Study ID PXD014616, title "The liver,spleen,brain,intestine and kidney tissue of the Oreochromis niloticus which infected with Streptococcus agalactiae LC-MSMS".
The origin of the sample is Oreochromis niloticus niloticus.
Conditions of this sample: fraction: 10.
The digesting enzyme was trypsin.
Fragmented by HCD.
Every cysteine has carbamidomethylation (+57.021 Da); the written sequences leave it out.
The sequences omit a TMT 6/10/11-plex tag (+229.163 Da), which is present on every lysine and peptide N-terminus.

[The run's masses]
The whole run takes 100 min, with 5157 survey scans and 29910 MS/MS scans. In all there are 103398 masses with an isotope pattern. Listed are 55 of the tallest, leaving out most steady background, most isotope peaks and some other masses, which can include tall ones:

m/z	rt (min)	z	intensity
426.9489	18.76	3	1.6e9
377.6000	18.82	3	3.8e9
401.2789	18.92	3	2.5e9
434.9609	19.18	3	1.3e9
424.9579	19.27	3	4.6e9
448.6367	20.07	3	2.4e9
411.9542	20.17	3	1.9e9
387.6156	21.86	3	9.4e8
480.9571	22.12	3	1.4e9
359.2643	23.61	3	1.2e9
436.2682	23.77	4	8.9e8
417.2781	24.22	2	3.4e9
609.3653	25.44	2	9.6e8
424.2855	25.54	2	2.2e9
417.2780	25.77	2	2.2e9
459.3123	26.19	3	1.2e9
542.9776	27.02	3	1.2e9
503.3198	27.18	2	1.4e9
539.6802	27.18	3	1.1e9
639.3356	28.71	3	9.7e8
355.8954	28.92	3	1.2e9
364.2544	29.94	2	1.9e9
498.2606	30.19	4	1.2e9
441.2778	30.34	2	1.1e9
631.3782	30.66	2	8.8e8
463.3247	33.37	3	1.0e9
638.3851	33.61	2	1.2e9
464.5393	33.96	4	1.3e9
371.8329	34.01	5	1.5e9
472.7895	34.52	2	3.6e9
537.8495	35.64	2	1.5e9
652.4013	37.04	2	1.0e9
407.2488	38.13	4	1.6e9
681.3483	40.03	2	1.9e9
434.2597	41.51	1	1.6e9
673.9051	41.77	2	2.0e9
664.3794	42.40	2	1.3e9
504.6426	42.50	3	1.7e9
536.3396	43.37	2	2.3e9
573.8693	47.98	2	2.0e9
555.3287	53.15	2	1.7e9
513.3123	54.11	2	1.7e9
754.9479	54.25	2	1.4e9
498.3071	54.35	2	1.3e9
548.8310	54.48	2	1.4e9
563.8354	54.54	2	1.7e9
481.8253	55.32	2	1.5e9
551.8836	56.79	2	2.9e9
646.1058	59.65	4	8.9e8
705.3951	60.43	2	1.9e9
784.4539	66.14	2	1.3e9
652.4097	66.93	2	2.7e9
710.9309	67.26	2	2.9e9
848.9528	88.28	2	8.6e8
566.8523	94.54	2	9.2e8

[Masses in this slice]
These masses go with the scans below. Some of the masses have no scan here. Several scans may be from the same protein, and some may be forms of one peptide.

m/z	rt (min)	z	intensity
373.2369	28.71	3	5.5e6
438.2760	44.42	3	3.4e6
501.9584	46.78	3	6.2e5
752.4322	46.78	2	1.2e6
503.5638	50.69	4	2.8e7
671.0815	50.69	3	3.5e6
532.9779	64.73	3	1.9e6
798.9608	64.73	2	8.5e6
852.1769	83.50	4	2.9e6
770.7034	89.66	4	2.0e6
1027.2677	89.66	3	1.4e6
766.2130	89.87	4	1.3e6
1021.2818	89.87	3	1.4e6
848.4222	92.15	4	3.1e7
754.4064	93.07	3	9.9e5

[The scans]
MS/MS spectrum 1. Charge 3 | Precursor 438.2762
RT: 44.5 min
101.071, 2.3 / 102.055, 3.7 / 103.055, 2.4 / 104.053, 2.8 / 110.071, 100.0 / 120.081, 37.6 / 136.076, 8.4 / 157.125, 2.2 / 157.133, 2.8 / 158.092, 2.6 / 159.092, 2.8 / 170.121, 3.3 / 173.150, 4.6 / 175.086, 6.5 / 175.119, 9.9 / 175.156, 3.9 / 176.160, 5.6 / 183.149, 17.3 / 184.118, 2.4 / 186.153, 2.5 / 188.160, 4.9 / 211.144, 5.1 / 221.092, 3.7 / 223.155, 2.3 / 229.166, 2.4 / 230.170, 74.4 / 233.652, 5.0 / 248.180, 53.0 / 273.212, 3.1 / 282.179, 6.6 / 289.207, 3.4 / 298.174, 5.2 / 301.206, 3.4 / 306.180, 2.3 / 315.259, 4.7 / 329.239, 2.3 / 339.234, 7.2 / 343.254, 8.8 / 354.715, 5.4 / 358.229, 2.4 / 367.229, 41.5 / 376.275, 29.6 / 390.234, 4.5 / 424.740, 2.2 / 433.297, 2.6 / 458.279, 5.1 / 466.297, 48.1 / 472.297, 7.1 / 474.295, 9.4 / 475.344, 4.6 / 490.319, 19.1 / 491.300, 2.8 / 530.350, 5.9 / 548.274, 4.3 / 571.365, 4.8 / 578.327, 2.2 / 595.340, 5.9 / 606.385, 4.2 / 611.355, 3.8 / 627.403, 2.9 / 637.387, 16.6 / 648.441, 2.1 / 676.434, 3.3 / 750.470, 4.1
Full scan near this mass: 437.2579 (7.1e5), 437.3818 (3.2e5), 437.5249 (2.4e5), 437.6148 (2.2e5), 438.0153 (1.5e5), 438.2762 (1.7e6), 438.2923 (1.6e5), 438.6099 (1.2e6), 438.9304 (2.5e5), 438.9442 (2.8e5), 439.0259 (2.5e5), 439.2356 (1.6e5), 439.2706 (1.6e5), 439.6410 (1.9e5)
Rank 1: HVPLFNK
Estimated probability: 99%
Other possibilities: none in contention
Marked peaks: 110.07 [imm H], 120.08 [imm F], 183.15 [int(PL-CO)], 184.12 [b1²⁺], 211.14 [int(PL)], 230.17 [intact tag], 233.65 [b2²⁺], 282.18 [b3²⁺], 339.23 [a1], 367.23 [b1], 376.28 [y1], 466.30 [b2], 490.32 [y2], 637.39 [y3], 648.44 [a4], 676.43 [b4], 750.47 [y4]

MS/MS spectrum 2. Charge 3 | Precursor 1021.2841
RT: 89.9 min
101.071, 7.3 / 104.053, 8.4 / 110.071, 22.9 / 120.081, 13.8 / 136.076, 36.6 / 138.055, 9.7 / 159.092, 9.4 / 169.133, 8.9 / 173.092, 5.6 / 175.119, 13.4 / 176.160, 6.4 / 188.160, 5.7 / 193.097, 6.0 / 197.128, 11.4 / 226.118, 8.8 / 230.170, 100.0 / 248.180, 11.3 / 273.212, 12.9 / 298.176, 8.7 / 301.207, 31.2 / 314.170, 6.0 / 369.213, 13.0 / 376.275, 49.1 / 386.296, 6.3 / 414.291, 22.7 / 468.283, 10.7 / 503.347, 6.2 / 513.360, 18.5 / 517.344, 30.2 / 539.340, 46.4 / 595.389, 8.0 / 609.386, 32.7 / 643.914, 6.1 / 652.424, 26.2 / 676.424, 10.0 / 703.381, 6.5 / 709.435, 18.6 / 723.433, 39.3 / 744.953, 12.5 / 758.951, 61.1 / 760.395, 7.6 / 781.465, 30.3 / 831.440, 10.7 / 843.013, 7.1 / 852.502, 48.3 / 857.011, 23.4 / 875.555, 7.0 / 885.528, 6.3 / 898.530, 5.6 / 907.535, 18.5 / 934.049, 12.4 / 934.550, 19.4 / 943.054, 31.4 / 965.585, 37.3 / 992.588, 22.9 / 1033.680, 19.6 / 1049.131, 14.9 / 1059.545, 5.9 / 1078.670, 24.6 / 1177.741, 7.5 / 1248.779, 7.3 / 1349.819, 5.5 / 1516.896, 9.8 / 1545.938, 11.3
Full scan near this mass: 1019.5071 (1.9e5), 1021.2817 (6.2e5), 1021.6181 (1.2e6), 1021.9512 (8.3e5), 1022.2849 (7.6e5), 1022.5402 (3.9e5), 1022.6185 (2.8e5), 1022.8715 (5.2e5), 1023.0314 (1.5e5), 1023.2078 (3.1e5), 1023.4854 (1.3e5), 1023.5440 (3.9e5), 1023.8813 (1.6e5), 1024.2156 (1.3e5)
Rank 1: AIVYKPSPMAPVTAVILAEIYK
Estimated probability: 99%
Other possibilities: none in contention
Marked peaks: 104.05 [imm M], 136.08 [imm Y], 169.13 [int(PV-CO)], 173.09 [int(TA)], 197.13 [int(PV)], 230.17 [intact tag], 273.21 [a1], 298.18 [int(PVT)], 301.21 [b1], 314.17 [int(LAE)], 369.21 [int(APVT)], 376.28 [y1], 386.30 [a2], 414.29 [b2], 468.28 [int(PVTAV)], 513.36 [b3], 517.34 [b5²⁺], 539.34 [y2], 609.39 [b7²⁺], 652.42 [y3], 676.42 [b4], 723.43 [b9²⁺], 758.95 [b10²⁺], 781.47 [y4], 852.50 [y5], 857.01 [b12²⁺], 898.53 [b13-H2O²⁺], 907.54 [b13²⁺], 934.05 [b14-H2O²⁺], 934.55 [b14-H2O²⁺ iso1], 943.05 [b14²⁺], 965.59 [y6], 992.59 [b15²⁺], 1033.68 [b5], 1049.13 [b16²⁺], 1078.67 [y7], 1177.74 [y8], 1248.78 [y9], 1349.82 [y10], 1516.90 [b10], 1545.94 [y12]

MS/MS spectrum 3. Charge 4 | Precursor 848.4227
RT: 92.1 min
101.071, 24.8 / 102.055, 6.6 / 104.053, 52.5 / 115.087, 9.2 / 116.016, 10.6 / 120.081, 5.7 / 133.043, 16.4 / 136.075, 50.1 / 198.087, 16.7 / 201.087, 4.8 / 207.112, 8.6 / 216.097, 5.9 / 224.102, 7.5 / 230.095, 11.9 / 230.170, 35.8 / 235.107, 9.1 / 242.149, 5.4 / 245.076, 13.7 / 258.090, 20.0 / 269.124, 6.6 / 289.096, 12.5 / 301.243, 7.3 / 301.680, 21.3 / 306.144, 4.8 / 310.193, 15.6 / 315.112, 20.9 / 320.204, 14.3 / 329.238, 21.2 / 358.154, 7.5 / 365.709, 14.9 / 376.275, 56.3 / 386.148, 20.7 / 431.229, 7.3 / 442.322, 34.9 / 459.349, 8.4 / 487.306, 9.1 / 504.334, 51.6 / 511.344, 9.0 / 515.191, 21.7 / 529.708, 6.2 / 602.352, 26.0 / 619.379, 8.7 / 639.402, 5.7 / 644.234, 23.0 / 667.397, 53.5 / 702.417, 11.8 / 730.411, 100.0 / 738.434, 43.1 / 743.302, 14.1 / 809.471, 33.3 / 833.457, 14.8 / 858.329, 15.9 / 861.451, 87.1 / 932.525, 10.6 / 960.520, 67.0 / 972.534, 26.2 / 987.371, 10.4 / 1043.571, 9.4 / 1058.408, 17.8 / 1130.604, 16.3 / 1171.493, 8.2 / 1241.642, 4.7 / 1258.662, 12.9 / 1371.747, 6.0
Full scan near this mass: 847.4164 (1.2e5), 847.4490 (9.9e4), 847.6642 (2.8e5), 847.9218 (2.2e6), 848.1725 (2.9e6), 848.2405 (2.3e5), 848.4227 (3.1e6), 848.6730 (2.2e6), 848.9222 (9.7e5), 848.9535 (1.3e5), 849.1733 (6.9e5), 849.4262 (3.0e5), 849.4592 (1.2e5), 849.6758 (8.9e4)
Rank 1: VLCQMVPCGAEEVDEAIQSAYAAYQK at M+2
Estimated probability: 99%
Other possibilities: none in contention
Marked peaks: 101.07 [imm Q], 102.06 [imm E], 104.05 [imm M], 133.04 [imm C(cam)], 136.08 [imm Y], 198.09 [int(QS-H2O)], 201.09 [int(AE)], 207.11 [int(AY-CO)], 216.10 [int(QS)], 230.10 [int(PC-CO)], 230.17 [intact tag], 235.11 [int(AY)], 242.15 [int(IQ)], 245.08 [int(DE)], 258.09 [int(PC)], 289.10 [int(CQ)], 301.24 [a1], 306.14 [int(AYA)], 315.11 [int(PCG)], 329.24 [b1], 376.28 [y1], 386.15 [int(PCGA)], 442.32 [b2], 487.31 [y2-NH3], 504.33 [y2], 515.19 [int(PCGAE)], 602.35 [b3], 644.23 [int(PCGAEE)], 667.40 [y3], 702.42 [a4], 730.41 [b4], 738.43 [y4], 809.47 [y5], 833.46 [a5], 861.45 [b5], 932.53 [a6], 960.52 [b6], 972.53 [y6], 1043.57 [y7], 1130.60 [y8], 1241.64 [y9-NH3], 1258.66 [y9], 1371.75 [y10]

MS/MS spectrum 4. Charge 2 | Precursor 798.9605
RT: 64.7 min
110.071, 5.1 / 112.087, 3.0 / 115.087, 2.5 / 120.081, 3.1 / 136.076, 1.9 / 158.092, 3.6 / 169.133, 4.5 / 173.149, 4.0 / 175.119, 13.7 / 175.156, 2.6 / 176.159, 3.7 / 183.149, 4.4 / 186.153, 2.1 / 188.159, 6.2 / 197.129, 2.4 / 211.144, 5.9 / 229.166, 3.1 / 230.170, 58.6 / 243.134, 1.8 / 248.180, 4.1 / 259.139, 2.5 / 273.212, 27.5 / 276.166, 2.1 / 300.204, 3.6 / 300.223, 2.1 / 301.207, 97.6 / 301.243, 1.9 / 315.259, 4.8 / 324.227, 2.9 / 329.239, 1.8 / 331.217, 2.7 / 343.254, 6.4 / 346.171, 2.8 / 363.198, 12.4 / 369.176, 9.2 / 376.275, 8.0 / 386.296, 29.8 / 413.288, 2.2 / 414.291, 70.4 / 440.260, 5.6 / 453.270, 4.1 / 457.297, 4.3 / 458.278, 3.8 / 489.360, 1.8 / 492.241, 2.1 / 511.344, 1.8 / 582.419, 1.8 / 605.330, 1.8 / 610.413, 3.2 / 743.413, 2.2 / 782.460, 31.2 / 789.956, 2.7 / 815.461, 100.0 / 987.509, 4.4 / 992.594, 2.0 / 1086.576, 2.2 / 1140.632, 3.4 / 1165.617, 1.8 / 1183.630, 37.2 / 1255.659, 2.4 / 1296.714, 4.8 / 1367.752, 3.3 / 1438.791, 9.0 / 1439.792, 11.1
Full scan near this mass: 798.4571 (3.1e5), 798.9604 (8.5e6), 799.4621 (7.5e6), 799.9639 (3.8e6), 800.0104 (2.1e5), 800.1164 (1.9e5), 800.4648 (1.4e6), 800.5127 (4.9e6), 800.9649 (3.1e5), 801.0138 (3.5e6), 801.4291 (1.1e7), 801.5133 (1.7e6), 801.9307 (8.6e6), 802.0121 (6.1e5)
Rank 1: AIPVGDPLLESTR
Estimated probability: 99%
Other possibilities: none in contention
Marked peaks: 112.09 [imm R-NH3], 158.09 [y1-NH3], 169.13 [int(PV-CO)], 175.12 [y1], 183.15 [int(IP-CO)], 197.13 [int(PV)], 211.14 [int(IP)], 230.17 [intact tag], 243.13 [int(LE)], 259.14 [y2-NH3], 273.21 [a1], 276.17 [y2], 301.21 [b1], 324.23 [int(PLL)], 346.17 [y3-NH3], 363.20 [y3], 369.18 [int(PVGD)], 386.30 [a2], 414.29 [b2], 453.27 [int(PLLE)], 492.24 [y4], 511.34 [b3], 582.42 [a4], 605.33 [y5], 610.41 [b4], 782.46 [b6], 789.96 [parent-H2O²⁺], 815.46 [y7], 987.51 [y9], 992.59 [b8], 1086.58 [y10], 1165.62 [y11-H2O], 1183.63 [y11], 1296.71 [y12]

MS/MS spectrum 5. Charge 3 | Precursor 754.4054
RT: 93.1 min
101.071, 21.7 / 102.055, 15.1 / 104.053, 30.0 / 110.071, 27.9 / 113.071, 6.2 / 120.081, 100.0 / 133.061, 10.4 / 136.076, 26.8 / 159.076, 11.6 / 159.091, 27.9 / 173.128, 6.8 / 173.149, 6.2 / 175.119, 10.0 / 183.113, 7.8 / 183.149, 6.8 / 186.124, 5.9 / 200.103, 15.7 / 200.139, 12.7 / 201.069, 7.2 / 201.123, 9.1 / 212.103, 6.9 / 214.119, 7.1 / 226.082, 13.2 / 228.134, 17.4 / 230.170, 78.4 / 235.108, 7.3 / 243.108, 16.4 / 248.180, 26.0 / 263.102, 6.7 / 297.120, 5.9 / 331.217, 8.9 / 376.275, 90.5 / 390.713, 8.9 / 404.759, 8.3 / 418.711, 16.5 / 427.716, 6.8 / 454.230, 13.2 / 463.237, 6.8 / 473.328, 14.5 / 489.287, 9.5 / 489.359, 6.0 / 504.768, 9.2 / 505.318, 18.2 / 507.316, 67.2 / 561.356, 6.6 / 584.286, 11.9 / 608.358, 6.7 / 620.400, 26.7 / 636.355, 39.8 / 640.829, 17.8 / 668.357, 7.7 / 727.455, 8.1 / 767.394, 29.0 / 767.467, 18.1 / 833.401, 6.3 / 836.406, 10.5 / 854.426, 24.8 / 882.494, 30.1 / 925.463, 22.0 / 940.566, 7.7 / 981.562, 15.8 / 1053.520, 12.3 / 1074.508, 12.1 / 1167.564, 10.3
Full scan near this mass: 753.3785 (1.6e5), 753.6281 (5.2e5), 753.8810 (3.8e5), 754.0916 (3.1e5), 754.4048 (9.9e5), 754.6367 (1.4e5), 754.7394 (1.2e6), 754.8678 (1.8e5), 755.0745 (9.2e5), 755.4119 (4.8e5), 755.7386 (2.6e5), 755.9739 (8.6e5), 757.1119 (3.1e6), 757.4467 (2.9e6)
Rank 1: TTGFMSAQNLVDFLMK
Estimated probability: 99%
Other possibilities: none in contention
Marked peaks: 101.07 [imm Q], 104.05 [imm M], 120.08 [imm F], 159.08 [int(TG)], 200.10 [int(AQ)], 200.14 [int(NL-CO)], 228.13 [int(NL)], 230.17 [intact tag], 235.11 [int(DF-CO)], 243.11 [int(QN)], 263.10 [int(DF)], 331.22 [b1], 376.28 [y1], 489.29 [b3], 507.32 [y2], 608.36 [a4], 620.40 [y3], 636.36 [b4], 767.39 [b5], 767.47 [y4], 854.43 [b6], 882.49 [y5], 925.46 [b7], 981.56 [y6], 1053.52 [b8], 1167.56 [b9]

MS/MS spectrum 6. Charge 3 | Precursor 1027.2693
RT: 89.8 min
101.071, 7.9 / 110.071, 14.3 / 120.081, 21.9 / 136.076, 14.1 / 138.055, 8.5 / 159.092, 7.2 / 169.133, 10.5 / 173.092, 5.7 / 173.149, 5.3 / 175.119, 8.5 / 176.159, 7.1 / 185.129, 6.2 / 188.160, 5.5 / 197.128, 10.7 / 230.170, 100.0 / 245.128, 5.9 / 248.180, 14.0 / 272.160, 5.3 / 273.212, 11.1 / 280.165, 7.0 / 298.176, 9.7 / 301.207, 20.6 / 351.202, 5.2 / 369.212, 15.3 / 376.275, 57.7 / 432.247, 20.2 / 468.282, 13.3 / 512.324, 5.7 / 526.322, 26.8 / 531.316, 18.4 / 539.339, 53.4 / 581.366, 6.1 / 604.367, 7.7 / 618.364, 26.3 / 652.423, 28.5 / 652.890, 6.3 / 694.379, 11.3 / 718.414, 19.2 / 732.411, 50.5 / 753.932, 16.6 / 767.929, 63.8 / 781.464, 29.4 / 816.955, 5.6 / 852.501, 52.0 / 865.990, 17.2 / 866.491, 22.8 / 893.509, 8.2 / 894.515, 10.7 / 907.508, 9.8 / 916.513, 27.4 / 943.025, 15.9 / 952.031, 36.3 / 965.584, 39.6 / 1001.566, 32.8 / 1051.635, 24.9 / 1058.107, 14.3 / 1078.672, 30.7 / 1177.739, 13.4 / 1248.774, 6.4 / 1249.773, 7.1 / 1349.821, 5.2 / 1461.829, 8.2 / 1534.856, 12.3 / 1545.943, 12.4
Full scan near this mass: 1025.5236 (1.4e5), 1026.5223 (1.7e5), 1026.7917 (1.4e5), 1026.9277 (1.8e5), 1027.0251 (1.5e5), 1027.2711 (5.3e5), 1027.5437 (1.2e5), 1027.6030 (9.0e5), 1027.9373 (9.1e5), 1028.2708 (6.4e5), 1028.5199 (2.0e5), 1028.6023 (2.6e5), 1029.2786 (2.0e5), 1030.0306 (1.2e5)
Rank 1: AMVYKPSPMAPVTAVILAEIYK
Estimated probability: 99%
Other possibilities: none in contention
Marked peaks: 136.08 [imm Y], 169.13 [int(PV-CO)], 173.09 [int(TA)], 185.13 [int(LA)], 197.13 [int(PV)], 230.17 [intact tag], 272.16 [int(VTA)], 273.21 [a1], 280.17 [int(PVT-H2O)], 298.18 [int(PVT)], 301.21 [b1], 369.21 [int(APVT)], 376.28 [y1], 432.25 [b2], 468.28 [int(PVTAV)], 526.32 [b5²⁺], 531.32 [b3], 539.34 [y2], 581.37 [int(PVTAVI)], 618.36 [b7²⁺], 652.42 [y3], 694.38 [b4], 732.41 [b9²⁺], 767.93 [b10²⁺], 781.46 [y4], 852.50 [y5], 865.99 [b12²⁺], 866.49 [b12²⁺ iso1], 907.51 [b13-H2O²⁺], 916.51 [b13²⁺], 943.03 [b14-H2O²⁺], 952.03 [b14²⁺], 965.58 [y6], 1001.57 [b15²⁺], 1051.64 [b5], 1058.11 [b16²⁺], 1078.67 [y7], 1177.74 [y8], 1248.77 [y9], 1249.77 [y9 iso1], 1349.82 [y10], 1534.86 [b10], 1545.94 [y12]

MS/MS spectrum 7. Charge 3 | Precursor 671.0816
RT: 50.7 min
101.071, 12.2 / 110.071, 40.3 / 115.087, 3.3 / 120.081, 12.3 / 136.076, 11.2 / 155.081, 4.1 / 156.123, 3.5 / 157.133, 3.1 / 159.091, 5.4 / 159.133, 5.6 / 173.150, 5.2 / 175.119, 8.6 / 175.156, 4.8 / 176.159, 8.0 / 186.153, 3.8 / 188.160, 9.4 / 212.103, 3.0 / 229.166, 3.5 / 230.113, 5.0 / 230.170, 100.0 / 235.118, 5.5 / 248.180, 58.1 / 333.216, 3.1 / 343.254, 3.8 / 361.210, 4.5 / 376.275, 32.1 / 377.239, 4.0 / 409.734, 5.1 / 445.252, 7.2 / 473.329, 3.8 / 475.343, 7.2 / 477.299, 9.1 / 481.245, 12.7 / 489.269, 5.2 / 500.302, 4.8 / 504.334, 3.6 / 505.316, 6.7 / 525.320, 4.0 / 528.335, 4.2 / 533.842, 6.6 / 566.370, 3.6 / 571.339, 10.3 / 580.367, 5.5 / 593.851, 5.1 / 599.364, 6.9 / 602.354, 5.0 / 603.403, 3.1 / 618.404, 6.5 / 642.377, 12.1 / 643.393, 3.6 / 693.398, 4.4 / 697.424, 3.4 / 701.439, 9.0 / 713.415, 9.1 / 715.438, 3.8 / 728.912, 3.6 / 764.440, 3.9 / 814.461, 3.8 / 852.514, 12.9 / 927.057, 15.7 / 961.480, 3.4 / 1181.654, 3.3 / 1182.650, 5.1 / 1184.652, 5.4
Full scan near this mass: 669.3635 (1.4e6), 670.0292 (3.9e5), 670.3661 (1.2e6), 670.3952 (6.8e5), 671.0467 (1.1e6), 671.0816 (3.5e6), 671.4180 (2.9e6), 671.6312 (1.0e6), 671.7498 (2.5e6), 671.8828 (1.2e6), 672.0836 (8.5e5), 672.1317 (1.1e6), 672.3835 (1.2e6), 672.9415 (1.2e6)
Rank 1: MGALISKPHLEK
Estimated probability: 99%
Other possibilities: none in contention
Marked peaks: 110.07 [imm H], 230.17 [intact tag], 333.22 [a1], 361.21 [b1], 376.28 [y1], 489.27 [b3], 505.32 [y2], 580.37 [b7²⁺], 602.35 [b4], 618.40 [y3], 697.42 [b9²⁺], 715.44 [b5], 852.51 [y5]

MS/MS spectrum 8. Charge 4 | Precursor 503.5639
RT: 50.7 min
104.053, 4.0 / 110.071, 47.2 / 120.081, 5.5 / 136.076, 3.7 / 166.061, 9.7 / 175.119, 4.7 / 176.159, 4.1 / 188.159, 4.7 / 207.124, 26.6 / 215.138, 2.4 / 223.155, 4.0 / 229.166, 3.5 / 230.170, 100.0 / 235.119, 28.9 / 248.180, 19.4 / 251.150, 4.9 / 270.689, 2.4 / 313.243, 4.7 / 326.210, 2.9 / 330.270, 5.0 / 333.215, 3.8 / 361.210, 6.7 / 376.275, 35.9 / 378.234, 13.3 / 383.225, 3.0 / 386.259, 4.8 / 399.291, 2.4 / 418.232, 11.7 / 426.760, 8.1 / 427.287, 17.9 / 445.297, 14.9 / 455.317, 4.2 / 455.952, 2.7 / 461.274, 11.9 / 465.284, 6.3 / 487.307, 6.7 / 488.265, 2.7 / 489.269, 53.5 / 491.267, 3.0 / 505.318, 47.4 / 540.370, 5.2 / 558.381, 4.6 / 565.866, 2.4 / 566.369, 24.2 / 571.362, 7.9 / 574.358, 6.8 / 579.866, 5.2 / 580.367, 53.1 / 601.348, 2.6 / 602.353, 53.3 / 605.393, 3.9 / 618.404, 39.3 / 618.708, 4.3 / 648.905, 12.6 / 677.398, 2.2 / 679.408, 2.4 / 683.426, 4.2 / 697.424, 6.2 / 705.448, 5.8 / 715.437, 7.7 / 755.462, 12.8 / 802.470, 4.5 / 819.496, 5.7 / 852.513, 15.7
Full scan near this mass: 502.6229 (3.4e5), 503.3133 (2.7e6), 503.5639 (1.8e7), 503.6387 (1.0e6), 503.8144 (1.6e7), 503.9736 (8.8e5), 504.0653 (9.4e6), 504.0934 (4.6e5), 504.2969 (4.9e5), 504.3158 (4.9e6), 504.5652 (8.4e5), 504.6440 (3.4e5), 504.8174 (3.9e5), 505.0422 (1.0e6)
Same neutral mass as scan 7, at another charge and at about the same time. Shared peaks include that scan's b4, b5, b7²⁺, b9²⁺, y1, y2, y3 and y5.
Rank 1: MGALISKPHLEK
Estimated probability: 99%
Other possibilities: none in contention
Marked peaks: 104.05 [imm M], 110.07 [imm H], 207.12 [int(PH-CO)], 223.16 [int(HL-CO)], 230.17 [intact tag], 235.12 [int(PH)], 251.15 [int(HL)], 333.22 [a1], 361.21 [b1], 376.28 [y1], 378.23 [y4²⁺], 418.23 [b2], 426.76 [y5²⁺], 427.29 [int(SK-H2O)], 445.30 [int(SK)], 455.32 [int(KP)], 461.27 [a3], 465.28 [b9³⁺], 487.31 [y2-H2O], 489.27 [b3], 505.32 [y2], 540.37 [int(ISK-H2O)], 558.38 [int(ISK)], 571.36 [b7-H2O²⁺], 574.36 [a4], 580.37 [b7²⁺], 602.35 [b4], 605.39 [y6²⁺], 618.40 [y3], 648.91 [y7²⁺], 679.41 [int(SKPH)], 697.42 [b9²⁺], 705.45 [y8²⁺], 715.44 [b5], 755.46 [y4], 802.47 [b6], 852.51 [y5]

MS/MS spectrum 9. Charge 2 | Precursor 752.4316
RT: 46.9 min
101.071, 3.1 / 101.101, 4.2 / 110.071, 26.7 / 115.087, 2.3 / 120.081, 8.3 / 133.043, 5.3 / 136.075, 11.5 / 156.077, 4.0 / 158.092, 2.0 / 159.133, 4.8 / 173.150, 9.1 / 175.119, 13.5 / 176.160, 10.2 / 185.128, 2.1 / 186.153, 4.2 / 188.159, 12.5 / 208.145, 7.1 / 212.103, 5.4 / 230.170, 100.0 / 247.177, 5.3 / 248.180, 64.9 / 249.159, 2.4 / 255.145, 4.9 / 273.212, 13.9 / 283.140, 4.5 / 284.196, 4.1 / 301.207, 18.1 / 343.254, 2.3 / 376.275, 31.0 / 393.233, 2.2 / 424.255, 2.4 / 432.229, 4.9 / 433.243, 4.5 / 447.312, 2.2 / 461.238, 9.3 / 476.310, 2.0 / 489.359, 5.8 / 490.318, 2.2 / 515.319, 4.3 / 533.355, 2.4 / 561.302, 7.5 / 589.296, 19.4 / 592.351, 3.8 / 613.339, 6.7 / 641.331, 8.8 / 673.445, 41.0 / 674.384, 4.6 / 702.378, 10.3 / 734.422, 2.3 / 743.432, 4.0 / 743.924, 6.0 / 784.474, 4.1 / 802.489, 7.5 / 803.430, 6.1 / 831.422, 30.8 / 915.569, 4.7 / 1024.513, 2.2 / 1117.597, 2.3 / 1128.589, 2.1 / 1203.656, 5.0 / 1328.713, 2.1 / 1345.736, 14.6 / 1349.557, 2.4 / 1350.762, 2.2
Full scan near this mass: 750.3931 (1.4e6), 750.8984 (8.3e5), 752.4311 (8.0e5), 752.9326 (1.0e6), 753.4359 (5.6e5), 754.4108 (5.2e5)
Rank 1: ACQLEPSLK
Estimated probability: 99%
Other possibilities: none in contention
Marked peaks: 101.07 [imm Q], 133.04 [imm C(cam)], 230.17 [intact tag], 273.21 [a1], 301.21 [b1], 376.28 [y1], 393.23 [y5-NH3²⁺], 433.24 [a2], 461.24 [b2], 489.36 [y2], 561.30 [a3], 589.30 [b3], 673.45 [y4], 674.38 [a4], 702.38 [b4], 743.43 [parent-H2O²⁺], 743.92 [parent-NH3²⁺], 784.47 [y5-H2O], 802.49 [y5], 803.43 [a5], 831.42 [b5], 915.57 [y6], 1128.59 [b8], 1203.66 [y8]

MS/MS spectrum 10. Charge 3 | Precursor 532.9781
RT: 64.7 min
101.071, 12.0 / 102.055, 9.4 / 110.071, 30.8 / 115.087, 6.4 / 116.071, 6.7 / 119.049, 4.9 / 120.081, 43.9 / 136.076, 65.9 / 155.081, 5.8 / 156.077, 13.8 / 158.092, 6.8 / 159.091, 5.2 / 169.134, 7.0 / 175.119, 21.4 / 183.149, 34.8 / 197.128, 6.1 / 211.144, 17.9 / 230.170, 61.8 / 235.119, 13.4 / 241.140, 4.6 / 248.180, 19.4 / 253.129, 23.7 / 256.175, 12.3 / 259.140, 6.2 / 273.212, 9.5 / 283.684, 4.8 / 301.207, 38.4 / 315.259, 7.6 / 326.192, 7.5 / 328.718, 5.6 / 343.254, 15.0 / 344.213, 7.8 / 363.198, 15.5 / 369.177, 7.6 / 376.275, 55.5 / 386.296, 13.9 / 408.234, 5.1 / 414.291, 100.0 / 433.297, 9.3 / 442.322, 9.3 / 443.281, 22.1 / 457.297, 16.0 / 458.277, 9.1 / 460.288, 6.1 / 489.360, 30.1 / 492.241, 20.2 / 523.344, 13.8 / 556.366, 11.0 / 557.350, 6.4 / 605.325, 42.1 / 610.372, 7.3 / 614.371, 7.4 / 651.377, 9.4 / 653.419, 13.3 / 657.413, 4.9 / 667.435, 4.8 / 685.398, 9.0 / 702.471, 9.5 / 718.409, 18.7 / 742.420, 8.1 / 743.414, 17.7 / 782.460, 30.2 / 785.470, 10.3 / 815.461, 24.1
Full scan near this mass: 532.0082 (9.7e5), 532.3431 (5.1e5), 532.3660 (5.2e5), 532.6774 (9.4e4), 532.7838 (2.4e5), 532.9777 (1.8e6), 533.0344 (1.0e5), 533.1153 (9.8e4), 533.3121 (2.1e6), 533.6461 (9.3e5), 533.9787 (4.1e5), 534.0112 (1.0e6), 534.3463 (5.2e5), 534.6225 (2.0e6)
Same neutral mass as scan 4, at another charge and at about the same time. The peaks in common include that scan's b1, b2, b6, y1, y3, y4, y5 and y7.
Rank 1: AIPVGDPLLESTR
Estimated probability: 99%
Other possibilities: none in contention
Marked peaks: 102.06 [imm E], 158.09 [y1-NH3], 175.12 [y1], 230.17 [intact tag], 259.14 [y2-NH3], 273.21 [a1], 301.21 [b1], 363.20 [y3], 369.18 [int(PVGD)], 386.30 [a2], 408.23 [y7²⁺], 414.29 [b2], 492.24 [y4], 605.33 [y5], 667.44 [b5], 718.41 [y6], 782.46 [b6], 815.46 [y7]

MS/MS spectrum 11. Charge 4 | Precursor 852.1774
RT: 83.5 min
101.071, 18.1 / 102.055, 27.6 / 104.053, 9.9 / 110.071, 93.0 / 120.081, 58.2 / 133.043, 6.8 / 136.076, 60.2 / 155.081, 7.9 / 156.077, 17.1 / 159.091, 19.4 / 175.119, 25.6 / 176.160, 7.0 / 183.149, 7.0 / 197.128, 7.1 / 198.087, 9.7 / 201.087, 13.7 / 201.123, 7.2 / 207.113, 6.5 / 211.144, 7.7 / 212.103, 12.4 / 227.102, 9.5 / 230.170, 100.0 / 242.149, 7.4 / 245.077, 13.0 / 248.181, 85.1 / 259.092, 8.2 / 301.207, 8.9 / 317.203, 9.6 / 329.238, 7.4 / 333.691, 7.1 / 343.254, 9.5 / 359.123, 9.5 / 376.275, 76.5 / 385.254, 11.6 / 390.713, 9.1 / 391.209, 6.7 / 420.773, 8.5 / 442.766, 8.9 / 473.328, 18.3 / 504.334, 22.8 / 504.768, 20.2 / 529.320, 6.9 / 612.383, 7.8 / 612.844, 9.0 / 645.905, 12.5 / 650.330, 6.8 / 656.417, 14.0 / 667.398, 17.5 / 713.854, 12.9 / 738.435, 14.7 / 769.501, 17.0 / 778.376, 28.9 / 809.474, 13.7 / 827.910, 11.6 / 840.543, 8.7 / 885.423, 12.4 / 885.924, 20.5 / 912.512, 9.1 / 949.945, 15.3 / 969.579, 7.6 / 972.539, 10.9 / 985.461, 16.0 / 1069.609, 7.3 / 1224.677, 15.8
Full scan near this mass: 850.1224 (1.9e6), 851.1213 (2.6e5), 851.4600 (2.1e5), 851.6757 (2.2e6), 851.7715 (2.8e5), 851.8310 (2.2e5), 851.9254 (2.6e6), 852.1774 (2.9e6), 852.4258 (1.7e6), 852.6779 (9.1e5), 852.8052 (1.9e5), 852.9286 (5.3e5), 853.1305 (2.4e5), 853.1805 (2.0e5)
Rank 1: VLCQM[+15.9949]VPCGAEEVDEAIQSAYAAYQK at M+1
Estimated probability: 80%
Other possibilities: VLCQMVP[+15.9949]CGAEEVDEAIQSAYAAYQK at M+1 [10%]
Marked peaks (top candidate): 101.07 [imm Q], 102.06 [imm E], 104.05 [imm M], 133.04 [imm C(cam)], 136.08 [imm Y], 230.17 [intact tag], 329.24 [b1], 376.28 [y1], 504.33 [y2], 667.40 [y3], 738.44 [y4], 809.47 [y5], 912.51 [b6-CH4SO], 972.54 [y6]

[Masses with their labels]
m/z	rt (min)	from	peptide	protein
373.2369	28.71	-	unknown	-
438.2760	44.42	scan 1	HVPLFNK	PLCD1
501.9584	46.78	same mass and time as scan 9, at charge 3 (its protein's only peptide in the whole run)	ACQLEPSLK	DAO (rests on one peptide)
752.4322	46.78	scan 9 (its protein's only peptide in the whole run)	ACQLEPSLK	DAO (rests on one peptide)
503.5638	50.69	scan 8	MGALISKPHLEK	a variant or close relative of ALDH9A1
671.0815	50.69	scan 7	MGALISKPHLEK	a variant or close relative of ALDH9A1
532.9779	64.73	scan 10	AIPVGDPLLESTR	a variant or close relative of ALDH9A1
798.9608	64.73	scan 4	AIPVGDPLLESTR	a variant or close relative of ALDH9A1
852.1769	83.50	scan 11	VLCQM[+15.9949]VPCGAEEVDEAIQSAYAAYQK at M+1 (site uncertain)	ALDH9A1
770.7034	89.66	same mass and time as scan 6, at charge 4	AMVYKPSPMAPVTAVILAEIYK	a variant or close relative of ALDH9A1
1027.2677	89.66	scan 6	AMVYKPSPMAPVTAVILAEIYK	a variant or close relative of ALDH9A1
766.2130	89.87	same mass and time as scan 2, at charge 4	AIVYKPSPMAPVTAVILAEIYK	a variant or close relative of ALDH9A1
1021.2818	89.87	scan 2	AIVYKPSPMAPVTAVILAEIYK	a variant or close relative of ALDH9A1
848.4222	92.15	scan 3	VLCQMVPCGAEEVDEAIQSAYAAYQK at M+2	ALDH9A1
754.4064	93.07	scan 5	TTGFMSAQNLVDFLMK	PLCD1

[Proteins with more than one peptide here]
- Scans 1 and 5: 2 peptides of Phosphoinositide phospholipase C (PLCD1, A0A669DGZ0). These scans cover residues 248-263 and 748-754 of its 774 residues.
- Scans 2, 3, 4, 6, 7, 8, 10 and 11: 5 peptides of Aldehyde dehydrogenase 9 family, member A1a, tandem duplicate 2 (ALDH9A1, A0A669D9C5) or of its close relatives.